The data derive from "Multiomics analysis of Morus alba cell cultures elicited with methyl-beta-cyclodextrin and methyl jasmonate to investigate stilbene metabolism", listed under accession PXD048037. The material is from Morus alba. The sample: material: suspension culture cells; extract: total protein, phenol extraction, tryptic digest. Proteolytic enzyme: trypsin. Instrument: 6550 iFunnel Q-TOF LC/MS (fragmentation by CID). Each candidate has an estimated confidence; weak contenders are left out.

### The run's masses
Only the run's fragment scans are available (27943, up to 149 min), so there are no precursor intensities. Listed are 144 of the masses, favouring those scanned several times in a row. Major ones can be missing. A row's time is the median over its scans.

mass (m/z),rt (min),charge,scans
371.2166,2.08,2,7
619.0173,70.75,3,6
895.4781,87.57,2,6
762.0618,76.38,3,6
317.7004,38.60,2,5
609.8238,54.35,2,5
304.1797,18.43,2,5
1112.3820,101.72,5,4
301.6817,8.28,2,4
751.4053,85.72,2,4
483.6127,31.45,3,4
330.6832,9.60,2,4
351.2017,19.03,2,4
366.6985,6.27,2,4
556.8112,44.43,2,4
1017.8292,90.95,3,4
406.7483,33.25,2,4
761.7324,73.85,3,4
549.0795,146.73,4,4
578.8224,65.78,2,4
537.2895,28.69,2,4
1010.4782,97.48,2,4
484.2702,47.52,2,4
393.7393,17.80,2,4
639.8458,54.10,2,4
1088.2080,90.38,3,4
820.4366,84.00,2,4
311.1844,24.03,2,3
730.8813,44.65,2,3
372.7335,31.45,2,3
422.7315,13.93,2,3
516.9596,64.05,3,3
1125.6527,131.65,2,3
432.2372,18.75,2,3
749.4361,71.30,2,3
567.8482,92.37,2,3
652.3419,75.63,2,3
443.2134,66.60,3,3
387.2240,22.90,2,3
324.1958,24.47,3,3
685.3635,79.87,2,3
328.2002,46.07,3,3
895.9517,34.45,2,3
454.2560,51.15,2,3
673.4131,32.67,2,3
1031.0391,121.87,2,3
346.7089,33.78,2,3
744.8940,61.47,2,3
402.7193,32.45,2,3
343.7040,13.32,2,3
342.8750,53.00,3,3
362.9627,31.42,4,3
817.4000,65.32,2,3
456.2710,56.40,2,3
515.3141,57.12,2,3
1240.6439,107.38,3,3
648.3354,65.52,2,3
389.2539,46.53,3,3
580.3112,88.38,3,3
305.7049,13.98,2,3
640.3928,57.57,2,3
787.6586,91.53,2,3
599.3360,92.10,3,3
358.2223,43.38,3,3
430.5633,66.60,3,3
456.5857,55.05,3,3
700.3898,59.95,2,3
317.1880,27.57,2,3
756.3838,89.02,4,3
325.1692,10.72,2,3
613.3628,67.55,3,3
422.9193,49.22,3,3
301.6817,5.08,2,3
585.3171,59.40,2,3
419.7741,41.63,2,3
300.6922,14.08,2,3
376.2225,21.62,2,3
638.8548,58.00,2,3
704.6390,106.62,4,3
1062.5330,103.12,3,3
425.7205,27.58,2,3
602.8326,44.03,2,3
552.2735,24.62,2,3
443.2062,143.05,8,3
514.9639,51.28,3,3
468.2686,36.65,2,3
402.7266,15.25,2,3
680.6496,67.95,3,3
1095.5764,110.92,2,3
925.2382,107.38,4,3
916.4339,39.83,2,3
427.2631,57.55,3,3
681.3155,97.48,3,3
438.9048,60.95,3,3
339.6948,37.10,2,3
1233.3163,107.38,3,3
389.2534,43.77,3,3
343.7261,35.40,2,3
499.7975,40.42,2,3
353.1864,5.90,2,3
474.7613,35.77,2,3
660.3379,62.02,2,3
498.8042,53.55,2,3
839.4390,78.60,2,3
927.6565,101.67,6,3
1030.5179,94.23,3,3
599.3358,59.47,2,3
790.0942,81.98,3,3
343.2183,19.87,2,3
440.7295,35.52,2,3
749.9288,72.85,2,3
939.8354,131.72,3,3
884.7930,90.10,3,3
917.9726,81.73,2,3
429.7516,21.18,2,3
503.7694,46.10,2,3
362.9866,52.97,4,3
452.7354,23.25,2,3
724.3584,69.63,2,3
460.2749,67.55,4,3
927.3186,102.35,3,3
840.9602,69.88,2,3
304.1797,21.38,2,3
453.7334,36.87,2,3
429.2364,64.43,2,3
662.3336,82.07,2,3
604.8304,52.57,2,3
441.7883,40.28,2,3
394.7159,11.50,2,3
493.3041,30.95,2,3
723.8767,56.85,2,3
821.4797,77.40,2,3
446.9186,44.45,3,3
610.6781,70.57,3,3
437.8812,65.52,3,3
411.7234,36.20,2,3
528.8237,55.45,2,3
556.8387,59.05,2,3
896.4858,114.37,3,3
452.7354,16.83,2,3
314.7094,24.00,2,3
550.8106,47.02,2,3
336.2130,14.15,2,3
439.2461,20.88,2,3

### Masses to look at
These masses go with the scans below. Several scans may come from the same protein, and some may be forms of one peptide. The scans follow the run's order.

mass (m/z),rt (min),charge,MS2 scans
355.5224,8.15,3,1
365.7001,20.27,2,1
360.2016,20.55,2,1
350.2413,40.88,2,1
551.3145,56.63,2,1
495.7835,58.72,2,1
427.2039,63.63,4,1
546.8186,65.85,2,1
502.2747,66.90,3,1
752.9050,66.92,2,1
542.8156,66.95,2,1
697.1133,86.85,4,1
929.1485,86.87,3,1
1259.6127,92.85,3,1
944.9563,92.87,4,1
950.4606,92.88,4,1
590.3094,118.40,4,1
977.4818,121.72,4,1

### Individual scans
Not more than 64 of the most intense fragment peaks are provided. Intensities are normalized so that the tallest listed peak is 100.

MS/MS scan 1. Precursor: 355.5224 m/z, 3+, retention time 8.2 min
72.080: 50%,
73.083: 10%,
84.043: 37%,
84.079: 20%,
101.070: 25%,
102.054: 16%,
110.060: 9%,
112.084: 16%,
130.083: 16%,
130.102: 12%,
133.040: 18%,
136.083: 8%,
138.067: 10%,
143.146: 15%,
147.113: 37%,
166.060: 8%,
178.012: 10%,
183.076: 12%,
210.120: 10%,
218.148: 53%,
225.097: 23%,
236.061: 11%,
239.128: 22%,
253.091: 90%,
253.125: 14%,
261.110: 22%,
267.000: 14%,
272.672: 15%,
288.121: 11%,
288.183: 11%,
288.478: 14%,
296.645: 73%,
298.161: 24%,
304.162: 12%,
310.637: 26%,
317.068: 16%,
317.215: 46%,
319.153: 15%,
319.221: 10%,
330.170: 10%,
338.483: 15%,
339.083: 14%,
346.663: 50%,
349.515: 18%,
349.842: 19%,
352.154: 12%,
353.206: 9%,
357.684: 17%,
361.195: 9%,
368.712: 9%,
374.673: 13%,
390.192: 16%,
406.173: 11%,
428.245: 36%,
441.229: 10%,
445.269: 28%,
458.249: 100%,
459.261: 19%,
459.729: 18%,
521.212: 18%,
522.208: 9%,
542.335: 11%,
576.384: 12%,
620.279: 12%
Identified fragments: 72.080 is imm(V), 73.083 is imm(V) isotope, 84.043 is imm(Q-NH3), 84.079 is imm(K-NH3), 101.070 is imm(Q), 147.113 is y1, 218.148 is y2, 261.110 is b5++, 272.672 is y5++, 317.215 is y3, 349.515 is precursor-H2O+++, 349.842 is precursor-NH3+++, 374.673 is b7++, 428.245 is y4-NH3, 445.269 is y4, 459.729 is b9++, 521.212 is b5, 620.279 is b6
ID: DPHGNVQVAK
Probability correct: 95%
Next best: none found
From: Pyrophosphate--fructose 6-phosphate 1-phosphotransferase subunit beta (PFP-BETA, W9RHD5, Morus notabilis)

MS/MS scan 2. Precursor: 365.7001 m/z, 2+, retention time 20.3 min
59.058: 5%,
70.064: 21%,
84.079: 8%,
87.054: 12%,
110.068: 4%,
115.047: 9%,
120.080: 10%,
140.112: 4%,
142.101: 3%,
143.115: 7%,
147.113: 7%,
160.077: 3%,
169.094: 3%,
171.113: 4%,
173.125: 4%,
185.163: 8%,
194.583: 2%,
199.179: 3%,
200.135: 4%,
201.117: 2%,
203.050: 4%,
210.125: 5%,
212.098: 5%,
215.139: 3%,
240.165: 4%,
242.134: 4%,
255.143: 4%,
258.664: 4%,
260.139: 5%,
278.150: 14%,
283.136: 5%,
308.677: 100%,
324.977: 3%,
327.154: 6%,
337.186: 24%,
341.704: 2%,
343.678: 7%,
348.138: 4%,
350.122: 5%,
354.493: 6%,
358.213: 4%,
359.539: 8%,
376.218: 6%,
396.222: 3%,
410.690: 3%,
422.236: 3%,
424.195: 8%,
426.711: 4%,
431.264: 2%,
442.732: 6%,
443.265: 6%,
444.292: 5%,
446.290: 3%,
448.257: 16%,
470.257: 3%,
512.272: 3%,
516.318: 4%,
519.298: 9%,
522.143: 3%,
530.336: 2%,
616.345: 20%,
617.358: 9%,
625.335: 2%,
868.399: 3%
Identified fragments: 70.064 is imm(P), 84.079 is imm(K-NH3), 87.054 is a2, 147.113 is y1, 171.113 is int GI, 255.143 is a4, 278.150 is y2, 283.136 is b4, 308.677 is y6++, 337.186 is y7++, 448.257 is y4, 519.298 is y5, 616.345 is y6
ID: GGPAGIMK
Probability correct: 99%
Next best: none found
From: Pyrophosphate--fructose 6-phosphate 1-phosphotransferase subunit beta (PFP-BETA, W9RHD5, Morus notabilis)

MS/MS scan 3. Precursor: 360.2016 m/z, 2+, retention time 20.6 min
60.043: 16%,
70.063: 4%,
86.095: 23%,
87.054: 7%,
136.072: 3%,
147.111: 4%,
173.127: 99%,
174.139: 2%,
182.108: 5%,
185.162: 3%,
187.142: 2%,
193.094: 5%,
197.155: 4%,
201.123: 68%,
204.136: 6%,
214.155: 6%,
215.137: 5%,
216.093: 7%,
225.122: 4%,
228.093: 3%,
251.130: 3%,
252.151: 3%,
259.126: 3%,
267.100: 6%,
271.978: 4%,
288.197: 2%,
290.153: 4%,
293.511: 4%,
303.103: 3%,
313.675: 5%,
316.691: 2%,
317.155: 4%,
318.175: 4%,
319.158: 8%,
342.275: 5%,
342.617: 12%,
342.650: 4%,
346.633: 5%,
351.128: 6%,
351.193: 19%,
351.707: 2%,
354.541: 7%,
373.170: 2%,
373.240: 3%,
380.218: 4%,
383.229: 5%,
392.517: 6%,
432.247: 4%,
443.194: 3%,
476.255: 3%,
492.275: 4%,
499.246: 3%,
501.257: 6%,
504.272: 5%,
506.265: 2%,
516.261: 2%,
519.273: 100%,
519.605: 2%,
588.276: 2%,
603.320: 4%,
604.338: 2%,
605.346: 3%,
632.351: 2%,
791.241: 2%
Identified fragments: 60.043 is imm(S), 86.095 is imm(L/I), 147.111 is y1, 173.127 is a2, 201.123 is b2, 204.136 is y2, 319.158 is y3, 351.193 is precursor-H2O++, 373.170 is int SIDG, 383.229 is b4-H2O, 432.247 is y4, 501.257 is y5-H2O, 516.261 is b5, 519.273 is y5, 632.351 is y6
ID: SLSIDGK
Probability correct: 98%
Next best: none found
From: Ras-related protein Rab11D (L484_021356, W9RSY1, Morus notabilis)

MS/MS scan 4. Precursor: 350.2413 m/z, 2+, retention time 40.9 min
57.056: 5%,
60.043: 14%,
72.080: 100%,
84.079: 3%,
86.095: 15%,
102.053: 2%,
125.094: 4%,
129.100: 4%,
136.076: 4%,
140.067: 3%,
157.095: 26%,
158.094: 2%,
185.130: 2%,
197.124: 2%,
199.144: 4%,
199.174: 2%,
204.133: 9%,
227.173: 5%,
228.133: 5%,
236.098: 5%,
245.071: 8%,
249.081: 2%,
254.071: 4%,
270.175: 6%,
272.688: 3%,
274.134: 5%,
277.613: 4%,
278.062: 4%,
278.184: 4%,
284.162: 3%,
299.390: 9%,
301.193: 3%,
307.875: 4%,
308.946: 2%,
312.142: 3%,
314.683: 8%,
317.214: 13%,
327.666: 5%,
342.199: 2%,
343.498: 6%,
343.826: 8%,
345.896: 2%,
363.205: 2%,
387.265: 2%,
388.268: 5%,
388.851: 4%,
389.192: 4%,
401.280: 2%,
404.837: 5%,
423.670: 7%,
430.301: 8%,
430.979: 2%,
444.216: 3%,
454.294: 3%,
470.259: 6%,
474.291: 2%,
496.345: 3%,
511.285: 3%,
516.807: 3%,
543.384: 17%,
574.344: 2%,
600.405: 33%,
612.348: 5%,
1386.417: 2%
Identified fragments: 72.080 is imm(V), 84.079 is imm(K-NH3), 86.095 is imm(L/I), 129.100 is a2, 157.095 is b2, 204.133 is y2, 227.173 is int LI, 270.175 is b3, 317.214 is y3, 430.301 is y4, 496.345 is b5, 543.384 is y5, 600.405 is y6
ID: VGLIIGK
Probability correct: 95%
Next best: none found
From: Far upstream element-binding protein 2 (L484_026897, W9RBH1, Morus notabilis)

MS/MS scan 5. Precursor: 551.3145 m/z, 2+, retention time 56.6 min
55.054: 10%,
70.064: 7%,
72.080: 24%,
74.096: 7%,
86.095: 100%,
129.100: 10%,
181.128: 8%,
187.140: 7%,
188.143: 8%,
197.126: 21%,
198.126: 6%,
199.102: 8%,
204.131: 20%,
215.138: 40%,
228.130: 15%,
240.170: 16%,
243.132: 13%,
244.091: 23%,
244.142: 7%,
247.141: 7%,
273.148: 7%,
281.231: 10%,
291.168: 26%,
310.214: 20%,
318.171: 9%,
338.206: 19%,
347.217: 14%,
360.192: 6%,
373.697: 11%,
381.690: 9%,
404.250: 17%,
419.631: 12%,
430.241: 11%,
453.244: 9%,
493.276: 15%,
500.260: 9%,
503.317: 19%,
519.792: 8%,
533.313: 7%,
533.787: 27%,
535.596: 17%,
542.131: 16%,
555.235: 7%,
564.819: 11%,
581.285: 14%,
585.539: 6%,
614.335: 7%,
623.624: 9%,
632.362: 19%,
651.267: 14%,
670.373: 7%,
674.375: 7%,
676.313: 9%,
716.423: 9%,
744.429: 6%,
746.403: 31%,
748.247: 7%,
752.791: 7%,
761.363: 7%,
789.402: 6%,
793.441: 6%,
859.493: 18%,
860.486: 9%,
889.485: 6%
Identified fragments: 72.080 is imm(V), 86.095 is imm(L/I), 129.100 is y1-H2O, 204.131 is y2, 215.138 is a2, 243.132 is b2, 244.091 is int NE, 291.168 is y3, 338.206 is b3-H2O, 404.250 is y4, 430.241 is y8++, 503.317 is y5, 581.285 is b5-H2O, 632.362 is y6, 746.403 is y7, 793.441 is b7-H2O, 859.493 is y8
ID: ELINEVLSGK
Probability correct: 99%
Next best: none found
From: Far upstream element-binding protein 2 (L484_026897, W9RBH1, Morus notabilis)

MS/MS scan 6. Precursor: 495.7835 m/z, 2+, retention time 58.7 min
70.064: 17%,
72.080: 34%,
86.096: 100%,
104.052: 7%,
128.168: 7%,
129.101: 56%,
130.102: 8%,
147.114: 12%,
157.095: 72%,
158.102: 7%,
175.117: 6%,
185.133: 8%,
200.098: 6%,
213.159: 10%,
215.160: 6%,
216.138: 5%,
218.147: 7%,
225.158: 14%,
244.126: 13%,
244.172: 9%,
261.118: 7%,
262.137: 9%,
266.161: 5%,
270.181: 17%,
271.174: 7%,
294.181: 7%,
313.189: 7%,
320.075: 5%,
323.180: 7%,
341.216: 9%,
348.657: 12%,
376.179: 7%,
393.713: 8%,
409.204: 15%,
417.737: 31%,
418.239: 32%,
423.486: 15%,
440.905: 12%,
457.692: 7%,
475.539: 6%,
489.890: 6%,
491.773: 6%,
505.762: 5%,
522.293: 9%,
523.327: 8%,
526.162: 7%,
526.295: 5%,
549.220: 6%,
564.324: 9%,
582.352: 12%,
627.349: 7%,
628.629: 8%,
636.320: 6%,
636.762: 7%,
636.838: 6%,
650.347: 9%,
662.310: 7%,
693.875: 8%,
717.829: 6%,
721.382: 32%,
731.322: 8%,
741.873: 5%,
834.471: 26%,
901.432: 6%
Identified fragments: 72.080 is imm(V), 86.096 is imm(L/I), 129.101 is a2, 147.114 is y1, 157.095 is b2, 213.159 is int VI, 244.126 is y2-H2O, 262.137 is y2, 270.181 is b3, 341.216 is b4, 409.204 is y3, 417.737 is y7++, 418.239 is y7++ isotope, 522.293 is y4, 582.352 is b6, 650.347 is y5, 721.382 is y6, 834.471 is y7
ID: GVIAQIFDK
Probability correct: 99%
Next best: none found
From: Eukaryotic translation initiation factor 4G (L484_008016, W9QJ22, Morus notabilis)

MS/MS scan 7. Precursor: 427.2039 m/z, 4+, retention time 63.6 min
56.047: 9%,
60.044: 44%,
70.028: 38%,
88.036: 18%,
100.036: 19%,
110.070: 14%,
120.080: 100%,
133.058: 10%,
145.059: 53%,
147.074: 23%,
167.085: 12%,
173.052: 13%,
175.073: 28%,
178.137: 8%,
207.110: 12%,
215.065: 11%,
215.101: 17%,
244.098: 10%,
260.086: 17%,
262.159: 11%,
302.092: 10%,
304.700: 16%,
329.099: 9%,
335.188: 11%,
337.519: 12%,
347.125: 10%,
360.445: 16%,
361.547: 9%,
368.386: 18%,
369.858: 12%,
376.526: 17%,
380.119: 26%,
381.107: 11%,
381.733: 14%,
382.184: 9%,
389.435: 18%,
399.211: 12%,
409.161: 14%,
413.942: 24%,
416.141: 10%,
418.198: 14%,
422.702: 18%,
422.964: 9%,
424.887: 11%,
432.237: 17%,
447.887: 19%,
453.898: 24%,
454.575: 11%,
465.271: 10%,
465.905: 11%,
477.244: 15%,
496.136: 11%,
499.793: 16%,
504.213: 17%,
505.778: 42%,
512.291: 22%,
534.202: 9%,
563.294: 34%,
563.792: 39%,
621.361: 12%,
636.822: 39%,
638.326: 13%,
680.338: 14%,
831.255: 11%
Identified fragments: 60.044 is imm(S), 110.070 is imm(H), 120.080 is imm(F), 145.059 is a2, 260.086 is b3, 337.519 is y8+++, 347.125 is b4, 382.184 is y3-NH3, 399.211 is y3, 416.141 is b5-H2O, 422.702 is precursor-H2O++++, 424.887 is y10+++, 453.898 is y11+++, 505.778 is y8++, 512.291 is y4, 563.294 is y9++, 563.792 is y9++ isotope, 636.822 is y10++, 680.338 is y11++
ID: N[Deamidated]GSSSFDFTHILHSR
Probability correct: 98%
Next best: none found
From: Stress-response A/B barrel domain-containing protein (L484_027359, W9QUV7, Morus notabilis)

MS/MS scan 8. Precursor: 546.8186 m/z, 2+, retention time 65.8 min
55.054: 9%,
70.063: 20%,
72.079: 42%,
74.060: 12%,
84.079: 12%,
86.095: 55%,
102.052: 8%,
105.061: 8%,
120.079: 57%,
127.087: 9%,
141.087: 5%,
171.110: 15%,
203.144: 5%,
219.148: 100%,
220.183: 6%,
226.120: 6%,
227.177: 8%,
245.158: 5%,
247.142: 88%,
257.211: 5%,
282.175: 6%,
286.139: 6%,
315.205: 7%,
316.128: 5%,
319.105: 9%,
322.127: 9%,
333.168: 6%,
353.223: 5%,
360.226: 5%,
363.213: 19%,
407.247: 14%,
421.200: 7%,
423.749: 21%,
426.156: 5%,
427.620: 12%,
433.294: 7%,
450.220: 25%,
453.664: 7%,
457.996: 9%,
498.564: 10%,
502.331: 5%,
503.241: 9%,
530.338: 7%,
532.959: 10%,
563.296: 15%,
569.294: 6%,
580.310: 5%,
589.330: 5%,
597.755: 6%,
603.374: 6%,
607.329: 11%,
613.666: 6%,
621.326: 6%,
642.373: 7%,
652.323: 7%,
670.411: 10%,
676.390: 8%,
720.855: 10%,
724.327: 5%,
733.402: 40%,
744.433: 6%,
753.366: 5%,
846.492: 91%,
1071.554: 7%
Identified fragments: 72.079 is imm(V), 84.079 is imm(K-NH3), 86.095 is imm(L/I), 120.079 is imm(F), 219.148 is a2, 227.177 is int IL, 247.142 is b2, 360.226 is b3, 423.749 is y8++, 450.220 is y4, 530.338 is b5, 563.296 is y5, 676.390 is y6, 733.402 is y7, 846.492 is y8
ID: FVIGILSSEK
Probability correct: 99%
Next best: none found
From: Histone deacetylase HDT1 (L484_003565, W9RRE3, Morus notabilis)

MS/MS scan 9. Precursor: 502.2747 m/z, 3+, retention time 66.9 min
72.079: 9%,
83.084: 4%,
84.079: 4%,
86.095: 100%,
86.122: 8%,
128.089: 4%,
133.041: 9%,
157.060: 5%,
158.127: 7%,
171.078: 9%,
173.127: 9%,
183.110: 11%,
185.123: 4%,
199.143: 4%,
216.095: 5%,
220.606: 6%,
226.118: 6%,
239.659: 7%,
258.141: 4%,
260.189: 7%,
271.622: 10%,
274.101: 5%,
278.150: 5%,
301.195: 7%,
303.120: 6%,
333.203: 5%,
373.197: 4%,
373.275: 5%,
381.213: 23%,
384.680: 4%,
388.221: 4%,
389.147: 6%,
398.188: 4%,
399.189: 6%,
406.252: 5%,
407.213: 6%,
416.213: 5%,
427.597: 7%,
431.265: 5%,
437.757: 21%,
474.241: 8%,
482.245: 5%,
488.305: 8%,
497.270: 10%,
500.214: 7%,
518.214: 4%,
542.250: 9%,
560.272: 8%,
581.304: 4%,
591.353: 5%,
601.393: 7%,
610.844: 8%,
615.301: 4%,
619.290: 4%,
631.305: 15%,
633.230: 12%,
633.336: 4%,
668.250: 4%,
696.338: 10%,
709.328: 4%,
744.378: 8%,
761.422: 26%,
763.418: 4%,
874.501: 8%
Identified fragments: 86.095 is imm(L/I), 133.041 is imm(C(cam)), 173.127 is a2, 183.110 is b2-H2O, 301.195 is y5++, 373.275 is y3, 381.213 is y6++, 389.147 is int C[Carbamidomethyl]LD, 399.189 is b4-NH3, 416.213 is b4, 437.757 is y7++, 488.305 is y4, 542.250 is b6-H2O, 560.272 is b6, 601.393 is y5, 631.305 is b7, 744.378 is b8, 761.422 is y6, 874.501 is y7
ID: ISSQSGAIC[Carbamidomethyl]LDILK
Probability correct: 99%
Next best: none found
From: E2 ubiquitin-conjugating enzyme (L484_008835, W9RHB5, Morus notabilis)

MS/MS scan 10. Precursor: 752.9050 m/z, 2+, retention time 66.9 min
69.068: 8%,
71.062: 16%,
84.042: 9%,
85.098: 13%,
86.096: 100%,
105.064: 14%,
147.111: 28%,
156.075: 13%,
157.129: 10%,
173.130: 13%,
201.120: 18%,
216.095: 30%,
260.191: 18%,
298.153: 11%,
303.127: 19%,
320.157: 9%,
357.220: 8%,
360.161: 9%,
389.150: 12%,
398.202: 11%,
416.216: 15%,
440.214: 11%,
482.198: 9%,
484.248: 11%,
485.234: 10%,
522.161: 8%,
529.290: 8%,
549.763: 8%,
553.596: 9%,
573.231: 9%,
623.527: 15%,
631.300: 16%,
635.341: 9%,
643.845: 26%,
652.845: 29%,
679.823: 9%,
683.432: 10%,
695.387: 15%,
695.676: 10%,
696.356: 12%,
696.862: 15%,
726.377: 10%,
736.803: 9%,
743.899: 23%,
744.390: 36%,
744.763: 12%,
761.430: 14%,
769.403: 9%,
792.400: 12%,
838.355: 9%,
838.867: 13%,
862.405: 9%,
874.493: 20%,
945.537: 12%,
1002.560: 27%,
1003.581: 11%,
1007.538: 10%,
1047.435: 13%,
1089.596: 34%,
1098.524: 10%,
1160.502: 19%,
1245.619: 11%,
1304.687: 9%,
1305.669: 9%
Same neutral mass as scan 9, in a different charge state and at about the same time. Shared peaks include scan 9's b4, b7, b8, y6 and y7.
Identified fragments: 86.096 is imm(L/I), 147.111 is y1, 173.130 is a2, 201.120 is b2, 216.095 is int SQ, 303.127 is int SSQ, 389.150 is int C[Carbamidomethyl]LD, 398.202 is b4-H2O, 416.216 is b4, 485.234 is b5-H2O, 631.300 is b7, 643.845 is y12-H2O++, 652.845 is y12++, 696.356 is y13++, 696.862 is y13++ isotope, 726.377 is b8-H2O, 743.899 is precursor-H2O++, 744.390 is b8, 761.430 is y6, 874.493 is y7, 945.537 is y8, 1002.560 is y9, 1089.596 is y10, 1245.619 is b12, 1304.687 is y12
ID: ISSQSGAIC[Carbamidomethyl]LDILK
Probability correct: 99%
Next best: none found
From: E2 ubiquitin-conjugating enzyme (L484_008835, W9RHB5, Morus notabilis)

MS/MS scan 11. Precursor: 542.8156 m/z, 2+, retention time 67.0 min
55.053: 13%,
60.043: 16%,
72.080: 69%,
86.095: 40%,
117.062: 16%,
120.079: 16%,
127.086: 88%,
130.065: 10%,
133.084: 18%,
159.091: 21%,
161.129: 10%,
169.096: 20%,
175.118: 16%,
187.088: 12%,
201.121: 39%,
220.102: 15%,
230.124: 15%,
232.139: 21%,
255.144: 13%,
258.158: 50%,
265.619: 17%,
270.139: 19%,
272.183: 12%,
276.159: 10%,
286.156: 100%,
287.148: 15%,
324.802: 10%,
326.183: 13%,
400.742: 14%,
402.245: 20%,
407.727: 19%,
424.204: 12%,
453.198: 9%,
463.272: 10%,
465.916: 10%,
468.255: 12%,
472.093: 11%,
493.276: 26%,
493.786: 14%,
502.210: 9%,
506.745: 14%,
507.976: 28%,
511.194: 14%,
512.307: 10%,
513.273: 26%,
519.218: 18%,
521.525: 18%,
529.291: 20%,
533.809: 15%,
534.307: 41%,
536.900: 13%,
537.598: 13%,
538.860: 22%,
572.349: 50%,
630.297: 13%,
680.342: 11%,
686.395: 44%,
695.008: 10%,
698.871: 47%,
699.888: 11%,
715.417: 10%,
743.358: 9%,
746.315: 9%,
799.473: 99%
Identified fragments: 72.080 is imm(V), 86.095 is imm(L/I), 159.091 is imm(W), 175.118 is y1, 232.139 is y2, 258.158 is a2, 286.156 is b2, 402.245 is y4, 493.276 is y9++, 513.273 is b4, 533.809 is precursor-H2O++, 534.307 is precursor-NH3++, 572.349 is y6, 686.395 is y7, 799.473 is y8
ID: VWLNGLGLGR
Probability correct: 99%
Next best: none found
From: Protein bicaudal C-1-like protein (L484_008845, W9RHC5, Morus notabilis)

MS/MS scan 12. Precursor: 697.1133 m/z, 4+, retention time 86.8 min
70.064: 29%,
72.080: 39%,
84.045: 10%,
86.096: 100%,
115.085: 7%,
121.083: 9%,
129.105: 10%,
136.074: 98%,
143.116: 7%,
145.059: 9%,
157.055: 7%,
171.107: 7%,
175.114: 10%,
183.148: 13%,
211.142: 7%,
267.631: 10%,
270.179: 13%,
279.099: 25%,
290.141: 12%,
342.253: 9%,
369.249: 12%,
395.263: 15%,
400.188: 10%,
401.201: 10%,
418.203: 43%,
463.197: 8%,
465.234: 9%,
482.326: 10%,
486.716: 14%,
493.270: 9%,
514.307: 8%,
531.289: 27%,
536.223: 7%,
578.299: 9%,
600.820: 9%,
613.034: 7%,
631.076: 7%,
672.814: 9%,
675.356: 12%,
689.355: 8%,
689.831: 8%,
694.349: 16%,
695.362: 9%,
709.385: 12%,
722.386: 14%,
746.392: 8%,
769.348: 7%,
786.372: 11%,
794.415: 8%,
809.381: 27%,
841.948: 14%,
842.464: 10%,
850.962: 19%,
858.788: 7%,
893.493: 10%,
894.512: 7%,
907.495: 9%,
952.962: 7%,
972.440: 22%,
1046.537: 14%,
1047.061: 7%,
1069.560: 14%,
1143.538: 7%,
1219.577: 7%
Identified fragments: 70.064 is imm(P), 72.080 is imm(V), 84.045 is imm(Q-NH3), 86.096 is imm(L/I), 136.074 is imm(Y), 143.116 is a2, 145.059 is int SG, 270.179 is b3, 279.099 is int YD, 290.141 is y2, 369.249 is b4, 400.188 is y3-H2O, 418.203 is y3, 482.326 is b5, 486.716 is y7++, 531.289 is y4, 694.349 is y5, 722.386 is b16++, 809.381 is y6, 841.948 is b19-H2O++, 850.962 is b19++, 907.495 is b20++, 972.440 is y7, 1046.537 is b22++, 1143.538 is y22-H2O++
ID: IGVVLSGGQAPGGHNVISGIYDYLQDR
Probability correct: 90%
Next best: none found
From: Pyrophosphate--fructose 6-phosphate 1-phosphotransferase subunit beta (PFP-BETA, W9RHD5, Morus notabilis)

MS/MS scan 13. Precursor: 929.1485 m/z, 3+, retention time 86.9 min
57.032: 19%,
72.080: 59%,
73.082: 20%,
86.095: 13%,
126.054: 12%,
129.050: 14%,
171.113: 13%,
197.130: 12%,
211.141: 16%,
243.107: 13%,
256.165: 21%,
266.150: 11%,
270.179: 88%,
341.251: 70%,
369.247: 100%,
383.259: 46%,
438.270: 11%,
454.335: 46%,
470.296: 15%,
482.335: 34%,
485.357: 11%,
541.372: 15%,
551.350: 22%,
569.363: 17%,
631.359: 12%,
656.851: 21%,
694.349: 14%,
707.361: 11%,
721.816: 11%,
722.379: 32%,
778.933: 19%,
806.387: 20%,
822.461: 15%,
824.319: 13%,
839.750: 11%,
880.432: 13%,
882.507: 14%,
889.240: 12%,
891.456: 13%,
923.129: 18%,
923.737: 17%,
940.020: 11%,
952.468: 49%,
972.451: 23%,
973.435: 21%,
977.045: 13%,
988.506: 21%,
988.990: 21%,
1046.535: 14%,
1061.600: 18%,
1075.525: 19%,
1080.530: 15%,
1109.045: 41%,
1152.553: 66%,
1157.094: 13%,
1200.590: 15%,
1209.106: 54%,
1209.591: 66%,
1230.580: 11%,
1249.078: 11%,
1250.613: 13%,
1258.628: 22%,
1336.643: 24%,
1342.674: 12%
The same neutral mass as scan 12, in a different charge state and at about the same time. Recurring here: that scan's b3, b4, b5, b16++, b22++, y5 and y7.
Identified fragments: 72.080 is imm(V), 86.095 is imm(L/I), 171.113 is b2, 243.107 is int GGQ, 256.165 is int GVV, 266.150 is y4++, 270.179 is b3, 369.247 is b4, 482.335 is b5, 541.372 is a6, 551.350 is b6-H2O, 569.363 is b6, 694.349 is y5, 722.379 is b16++, 778.933 is b17++, 822.461 is b18++, 882.507 is b10, 891.456 is y26+++, 923.129 is precursor-H2O+++, 952.468 is y17++, 972.451 is y7, 1046.535 is b22++, 1080.530 is y20++, 1109.045 is y21++, 1152.553 is y22++, 1200.590 is y23-NH3++, 1209.106 is y23++, 1258.628 is y24++, 1342.674 is y11
ID: IGVVLSGGQAPGGHNVISGIYDYLQDR
Probability correct: 99%
Next best: none found
From: Pyrophosphate--fructose 6-phosphate 1-phosphotransferase subunit beta (PFP-BETA, W9RHD5, Morus notabilis)

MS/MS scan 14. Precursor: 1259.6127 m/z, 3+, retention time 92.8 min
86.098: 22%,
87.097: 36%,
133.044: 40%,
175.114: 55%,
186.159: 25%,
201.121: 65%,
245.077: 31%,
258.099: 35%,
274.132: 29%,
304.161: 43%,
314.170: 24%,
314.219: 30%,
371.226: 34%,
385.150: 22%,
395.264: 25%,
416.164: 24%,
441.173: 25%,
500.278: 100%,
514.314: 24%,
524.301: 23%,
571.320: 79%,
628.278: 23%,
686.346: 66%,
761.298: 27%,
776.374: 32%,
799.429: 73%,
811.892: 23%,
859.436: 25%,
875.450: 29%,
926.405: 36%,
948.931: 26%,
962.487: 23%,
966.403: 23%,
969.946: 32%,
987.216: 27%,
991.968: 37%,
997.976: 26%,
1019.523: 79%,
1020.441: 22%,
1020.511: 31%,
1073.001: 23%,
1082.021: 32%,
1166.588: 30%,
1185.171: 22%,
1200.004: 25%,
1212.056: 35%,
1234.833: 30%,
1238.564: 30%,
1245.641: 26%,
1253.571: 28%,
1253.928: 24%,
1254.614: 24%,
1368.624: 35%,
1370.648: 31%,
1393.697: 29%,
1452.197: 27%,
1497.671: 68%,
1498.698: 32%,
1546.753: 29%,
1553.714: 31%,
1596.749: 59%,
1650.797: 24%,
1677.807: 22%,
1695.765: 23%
Identified fragments: 86.098 is imm(L/I), 133.044 is imm(C(cam)), 201.121 is int VT, 245.077 is int ED, 304.161 is y2, 314.170 is int AEI, 395.264 is b4-H2O, 500.278 is y4, 524.301 is b5-H2O, 571.320 is y5, 686.346 is y6, 799.429 is y7, 875.450 is b8, 962.487 is y8, 997.976 is b19++, 1019.523 is y9, 1082.021 is b21-H2O++, 1166.588 is y10, 1253.571 is b24-H2O++, 1253.928 is precursor-NH3+++, 1368.624 is y12, 1370.648 is b26-H2O++, 1393.697 is b13, 1497.671 is y13, 1553.714 is y29++, 1596.749 is y14, 1650.797 is b16, 1677.807 is y15-H2O
ID: LVTVEEGFPQHGVGAEIC[Carbamidomethyl]ASVVEDSFGYLDAPVER
Probability correct: 90%
Next best: none found
From: Pyruvate dehydrogenase E1 component subunit beta (L484_017497, W9QLJ3, Morus notabilis)

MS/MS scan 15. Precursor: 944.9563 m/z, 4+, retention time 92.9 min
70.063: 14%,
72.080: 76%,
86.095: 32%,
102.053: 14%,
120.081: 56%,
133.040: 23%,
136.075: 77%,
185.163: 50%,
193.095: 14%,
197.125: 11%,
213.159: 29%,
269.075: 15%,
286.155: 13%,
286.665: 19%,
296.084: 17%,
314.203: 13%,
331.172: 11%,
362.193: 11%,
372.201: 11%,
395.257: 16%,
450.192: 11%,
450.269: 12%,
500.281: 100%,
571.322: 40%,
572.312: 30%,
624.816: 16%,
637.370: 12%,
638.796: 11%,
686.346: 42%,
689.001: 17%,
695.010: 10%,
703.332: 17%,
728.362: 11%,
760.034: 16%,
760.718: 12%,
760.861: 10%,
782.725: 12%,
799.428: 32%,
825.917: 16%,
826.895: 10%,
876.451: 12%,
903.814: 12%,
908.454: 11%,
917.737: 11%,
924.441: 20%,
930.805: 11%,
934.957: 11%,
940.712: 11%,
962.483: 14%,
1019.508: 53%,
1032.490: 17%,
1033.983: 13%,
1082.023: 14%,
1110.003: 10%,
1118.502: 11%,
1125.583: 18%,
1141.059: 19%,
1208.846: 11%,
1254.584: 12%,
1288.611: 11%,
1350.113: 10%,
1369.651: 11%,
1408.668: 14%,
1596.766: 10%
The same neutral mass as scan 14, at another charge and at about the same time. Shared peaks include scan 14's y4, y5, y6, y7, y8, y9 and y14.
Identified fragments: 70.063 is imm(P), 72.080 is imm(V), 86.095 is imm(L/I), 102.053 is imm(E), 120.081 is imm(F), 136.075 is imm(Y), 185.163 is a2, 213.159 is b2, 286.155 is y2-H2O, 314.203 is b3, 500.281 is y4, 571.322 is y5, 686.346 is y6, 799.428 is y7, 825.917 is b16++, 940.712 is precursor-NH3++++, 962.483 is y8, 1019.508 is y9, 1032.490 is b20-H2O++, 1082.023 is b21-H2O++, 1596.766 is y14
ID: LVTVEEGFPQHGVGAEIC[Carbamidomethyl]ASVVEDSFGYLDAPVER
Probability correct: 90%
Next best: none found
From: Pyruvate dehydrogenase E1 component subunit beta (L484_017497, W9QLJ3, Morus notabilis)

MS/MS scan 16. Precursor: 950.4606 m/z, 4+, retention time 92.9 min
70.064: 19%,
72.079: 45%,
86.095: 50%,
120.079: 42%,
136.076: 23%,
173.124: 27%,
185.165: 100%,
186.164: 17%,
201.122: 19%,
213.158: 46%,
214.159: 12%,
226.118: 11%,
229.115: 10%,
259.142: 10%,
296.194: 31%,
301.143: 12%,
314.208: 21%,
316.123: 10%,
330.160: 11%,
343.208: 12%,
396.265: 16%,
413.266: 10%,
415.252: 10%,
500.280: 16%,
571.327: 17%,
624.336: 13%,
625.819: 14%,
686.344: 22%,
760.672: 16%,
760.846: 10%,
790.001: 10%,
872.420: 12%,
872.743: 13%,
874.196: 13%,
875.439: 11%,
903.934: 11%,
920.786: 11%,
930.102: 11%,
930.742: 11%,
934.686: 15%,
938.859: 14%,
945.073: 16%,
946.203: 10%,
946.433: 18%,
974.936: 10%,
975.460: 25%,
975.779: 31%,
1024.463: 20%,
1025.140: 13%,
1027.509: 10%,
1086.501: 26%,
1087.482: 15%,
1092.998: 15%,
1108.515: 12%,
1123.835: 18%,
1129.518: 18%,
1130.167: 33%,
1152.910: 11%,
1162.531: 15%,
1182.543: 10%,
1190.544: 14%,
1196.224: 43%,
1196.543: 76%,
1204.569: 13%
Identified fragments: 70.064 is imm(P), 72.079 is imm(V), 86.095 is imm(L/I), 120.079 is imm(F), 136.076 is imm(Y), 185.165 is a2, 201.122 is int VT, 213.158 is b2, 214.159 is b2 isotope, 226.118 is int PQ, 296.194 is b3-H2O, 314.208 is b3, 500.280 is y4, 571.327 is y5, 686.344 is y6, 875.439 is b8, 946.203 is precursor-NH3++++, 975.460 is y27+++, 1024.463 is y28+++, 1086.501 is y30+++, 1129.518 is y31+++, 1162.531 is y32+++, 1196.224 is y33+++
ID: LVTVEEGFPQHGVGAEIC[Carbamidomethyl]ASVVEDSFGYLDAPVER, carrying a sodium ion in place of a proton (+21.982 Da) at an undetermined site
Probability correct: 40%
Next best: none found
From: Pyruvate dehydrogenase E1 component subunit beta (L484_017497, W9QLJ3, Morus notabilis), if the peptide is right

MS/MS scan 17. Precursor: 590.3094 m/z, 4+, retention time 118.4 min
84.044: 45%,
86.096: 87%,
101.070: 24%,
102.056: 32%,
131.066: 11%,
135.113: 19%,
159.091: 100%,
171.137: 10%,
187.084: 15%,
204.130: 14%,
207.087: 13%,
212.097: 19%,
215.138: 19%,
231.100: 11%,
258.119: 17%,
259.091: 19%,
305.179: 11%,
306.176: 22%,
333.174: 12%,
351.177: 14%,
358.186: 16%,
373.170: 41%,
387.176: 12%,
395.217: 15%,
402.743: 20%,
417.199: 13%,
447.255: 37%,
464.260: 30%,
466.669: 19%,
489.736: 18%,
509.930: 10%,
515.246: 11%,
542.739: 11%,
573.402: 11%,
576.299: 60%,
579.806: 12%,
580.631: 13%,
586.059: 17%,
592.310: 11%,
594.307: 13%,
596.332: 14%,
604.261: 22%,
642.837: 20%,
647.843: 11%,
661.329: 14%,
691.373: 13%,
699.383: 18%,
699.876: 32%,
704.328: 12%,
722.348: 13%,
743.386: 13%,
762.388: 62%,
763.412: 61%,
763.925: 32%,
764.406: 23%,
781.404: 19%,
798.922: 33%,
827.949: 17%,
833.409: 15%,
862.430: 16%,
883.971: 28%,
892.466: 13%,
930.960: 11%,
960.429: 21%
Identified fragments: 84.044 is imm(E-H2O), 86.096 is imm(L/I), 101.070 is imm(Q), 102.056 is imm(E), 159.091 is imm(W), 259.091 is int EE, 305.179 is y3, 333.174 is b4-H2O, 351.177 is b4, 373.170 is int EAAT, 447.255 is y5, 464.260 is b5, 576.299 is y6, 586.059 is precursor-NH3++++, 642.837 is b12++, 699.383 is b13++, 704.328 is b7-H2O, 722.348 is b7, 762.388 is y7, 763.412 is b14++, 798.922 is b15++, 833.409 is y8
ID: HGVGIEEIVNHVLQAWEAATGK
Probability correct: 90%
Next best: none found
From: Urease accessory protein G (ureG, B9A9C9, Morus alba)

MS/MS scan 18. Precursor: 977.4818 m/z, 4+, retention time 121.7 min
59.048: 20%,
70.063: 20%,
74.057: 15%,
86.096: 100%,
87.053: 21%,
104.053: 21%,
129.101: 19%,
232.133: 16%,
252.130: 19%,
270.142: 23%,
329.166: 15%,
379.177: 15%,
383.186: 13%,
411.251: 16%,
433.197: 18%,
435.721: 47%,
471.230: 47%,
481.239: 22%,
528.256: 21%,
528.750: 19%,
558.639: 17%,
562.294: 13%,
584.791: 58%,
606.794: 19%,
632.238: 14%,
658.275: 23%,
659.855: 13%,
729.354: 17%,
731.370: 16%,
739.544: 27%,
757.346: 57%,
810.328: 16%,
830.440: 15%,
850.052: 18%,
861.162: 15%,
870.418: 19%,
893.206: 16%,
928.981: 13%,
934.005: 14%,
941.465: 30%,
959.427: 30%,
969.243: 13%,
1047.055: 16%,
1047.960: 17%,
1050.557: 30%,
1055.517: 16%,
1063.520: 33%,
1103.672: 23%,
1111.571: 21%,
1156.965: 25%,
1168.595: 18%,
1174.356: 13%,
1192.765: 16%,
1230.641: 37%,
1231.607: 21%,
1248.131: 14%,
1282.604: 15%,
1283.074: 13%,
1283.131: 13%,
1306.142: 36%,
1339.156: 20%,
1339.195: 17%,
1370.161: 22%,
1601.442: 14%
Identified fragments: 70.063 is imm(P), 86.096 is imm(L/I), 104.053 is imm(M), 129.101 is y1-H2O, 270.142 is int PAT, 329.166 is y6-NH3++, 379.177 is b8++, 433.197 is y4, 435.721 is b9++, 471.230 is b10++, 481.239 is y9++, 528.256 is b11++, 584.791 is b12++, 606.794 is y12-H2O++, 658.275 is b7, 729.354 is a8, 731.370 is y7, 757.346 is b8, 830.440 is y8, 870.418 is b9, 941.465 is b10, 1047.055 is y20++, 1055.517 is b11, 1111.571 is y21++, 1168.595 is b12, 1248.131 is y24++, 1282.604 is b25++, 1339.156 is b26++, 1370.161 is y26++
ID: HAGGFGMVLANLEDSGEELLADSHLLPATMVGQINGDK
Probability correct: 90%
Next best: none found
From: Subtilisin-like protease (L484_008170, W9SXT6, Morus notabilis)

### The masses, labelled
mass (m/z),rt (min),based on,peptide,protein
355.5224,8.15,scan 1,DPHGNVQVAK,PFP-BETA
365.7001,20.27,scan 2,GGPAGIMK,PFP-BETA
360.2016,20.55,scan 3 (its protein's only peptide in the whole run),SLSIDGK,Ras-related protein Rab11D (W9RSY1) (rests on one peptide)
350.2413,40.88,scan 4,VGLIIGK,Far upstream element-binding protein 2 (W9RBH1)
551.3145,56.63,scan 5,ELINEVLSGK,Far upstream element-binding protein 2 (W9RBH1)
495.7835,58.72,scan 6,GVIAQIFDK,Eukaryotic translation initiation factor 4G (W9QJ22)
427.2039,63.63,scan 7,N[Deamidated]GSSSFDFTHILHSR,Stress-response A/B barrel domain-containing protein (W9QUV7)
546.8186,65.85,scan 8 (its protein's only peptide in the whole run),FVIGILSSEK,Histone deacetylase HDT1 (W9RRE3) (rests on one peptide)
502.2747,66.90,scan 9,ISSQSGAIC[Carbamidomethyl]LDILK,E2 ubiquitin-conjugating enzyme (W9RHB5)
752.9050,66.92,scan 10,ISSQSGAIC[Carbamidomethyl]LDILK,E2 ubiquitin-conjugating enzyme (W9RHB5)
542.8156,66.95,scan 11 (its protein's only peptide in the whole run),VWLNGLGLGR,Protein bicaudal C-1-like protein (W9RHC5) (rests on one peptide)
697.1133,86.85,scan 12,IGVVLSGGQAPGGHNVISGIYDYLQDR,PFP-BETA
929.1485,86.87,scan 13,IGVVLSGGQAPGGHNVISGIYDYLQDR,PFP-BETA
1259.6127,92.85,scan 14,LVTVEEGFPQHGVGAEIC[Carbamidomethyl]ASVVEDSFGYLDAPVER,Pyruvate dehydrogenase E1 component subunit beta (W9QLJ3)
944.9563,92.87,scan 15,LVTVEEGFPQHGVGAEIC[Carbamidomethyl]ASVVEDSFGYLDAPVER,Pyruvate dehydrogenase E1 component subunit beta (W9QLJ3)
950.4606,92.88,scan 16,"LVTVEEGFPQHGVGAEIC[Carbamidomethyl]ASVVEDSFGYLDAPVER, carrying a sodium ion in place of a proton (+21.982 Da) at an undetermined site (only a guess)","Pyruvate dehydrogenase E1 component subunit beta (W9QLJ3), if the peptide is right"
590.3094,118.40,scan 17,HGVGIEEIVNHVLQAWEAATGK,ureG
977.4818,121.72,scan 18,HAGGFGMVLANLEDSGEELLADSHLLPATMVGQINGDK,Subtilisin-like protease (W9SXT6)

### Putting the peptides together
- Scans 1, 2, 12 and 13: 3 peptides of Pyrophosphate--fructose 6-phosphate 1-phosphotransferase subunit beta (PFP-BETA, W9RHD5, Morus notabilis). These scans cover residues 96-122, 133-140 and 392-401 of its 565 residues.
- Scans 4 and 5: 2 peptides of Far upstream element-binding protein 2 (L484_026897, W9RBH1, Morus notabilis). These scans cover residues 101-107 and 256-265 of its 553 residues.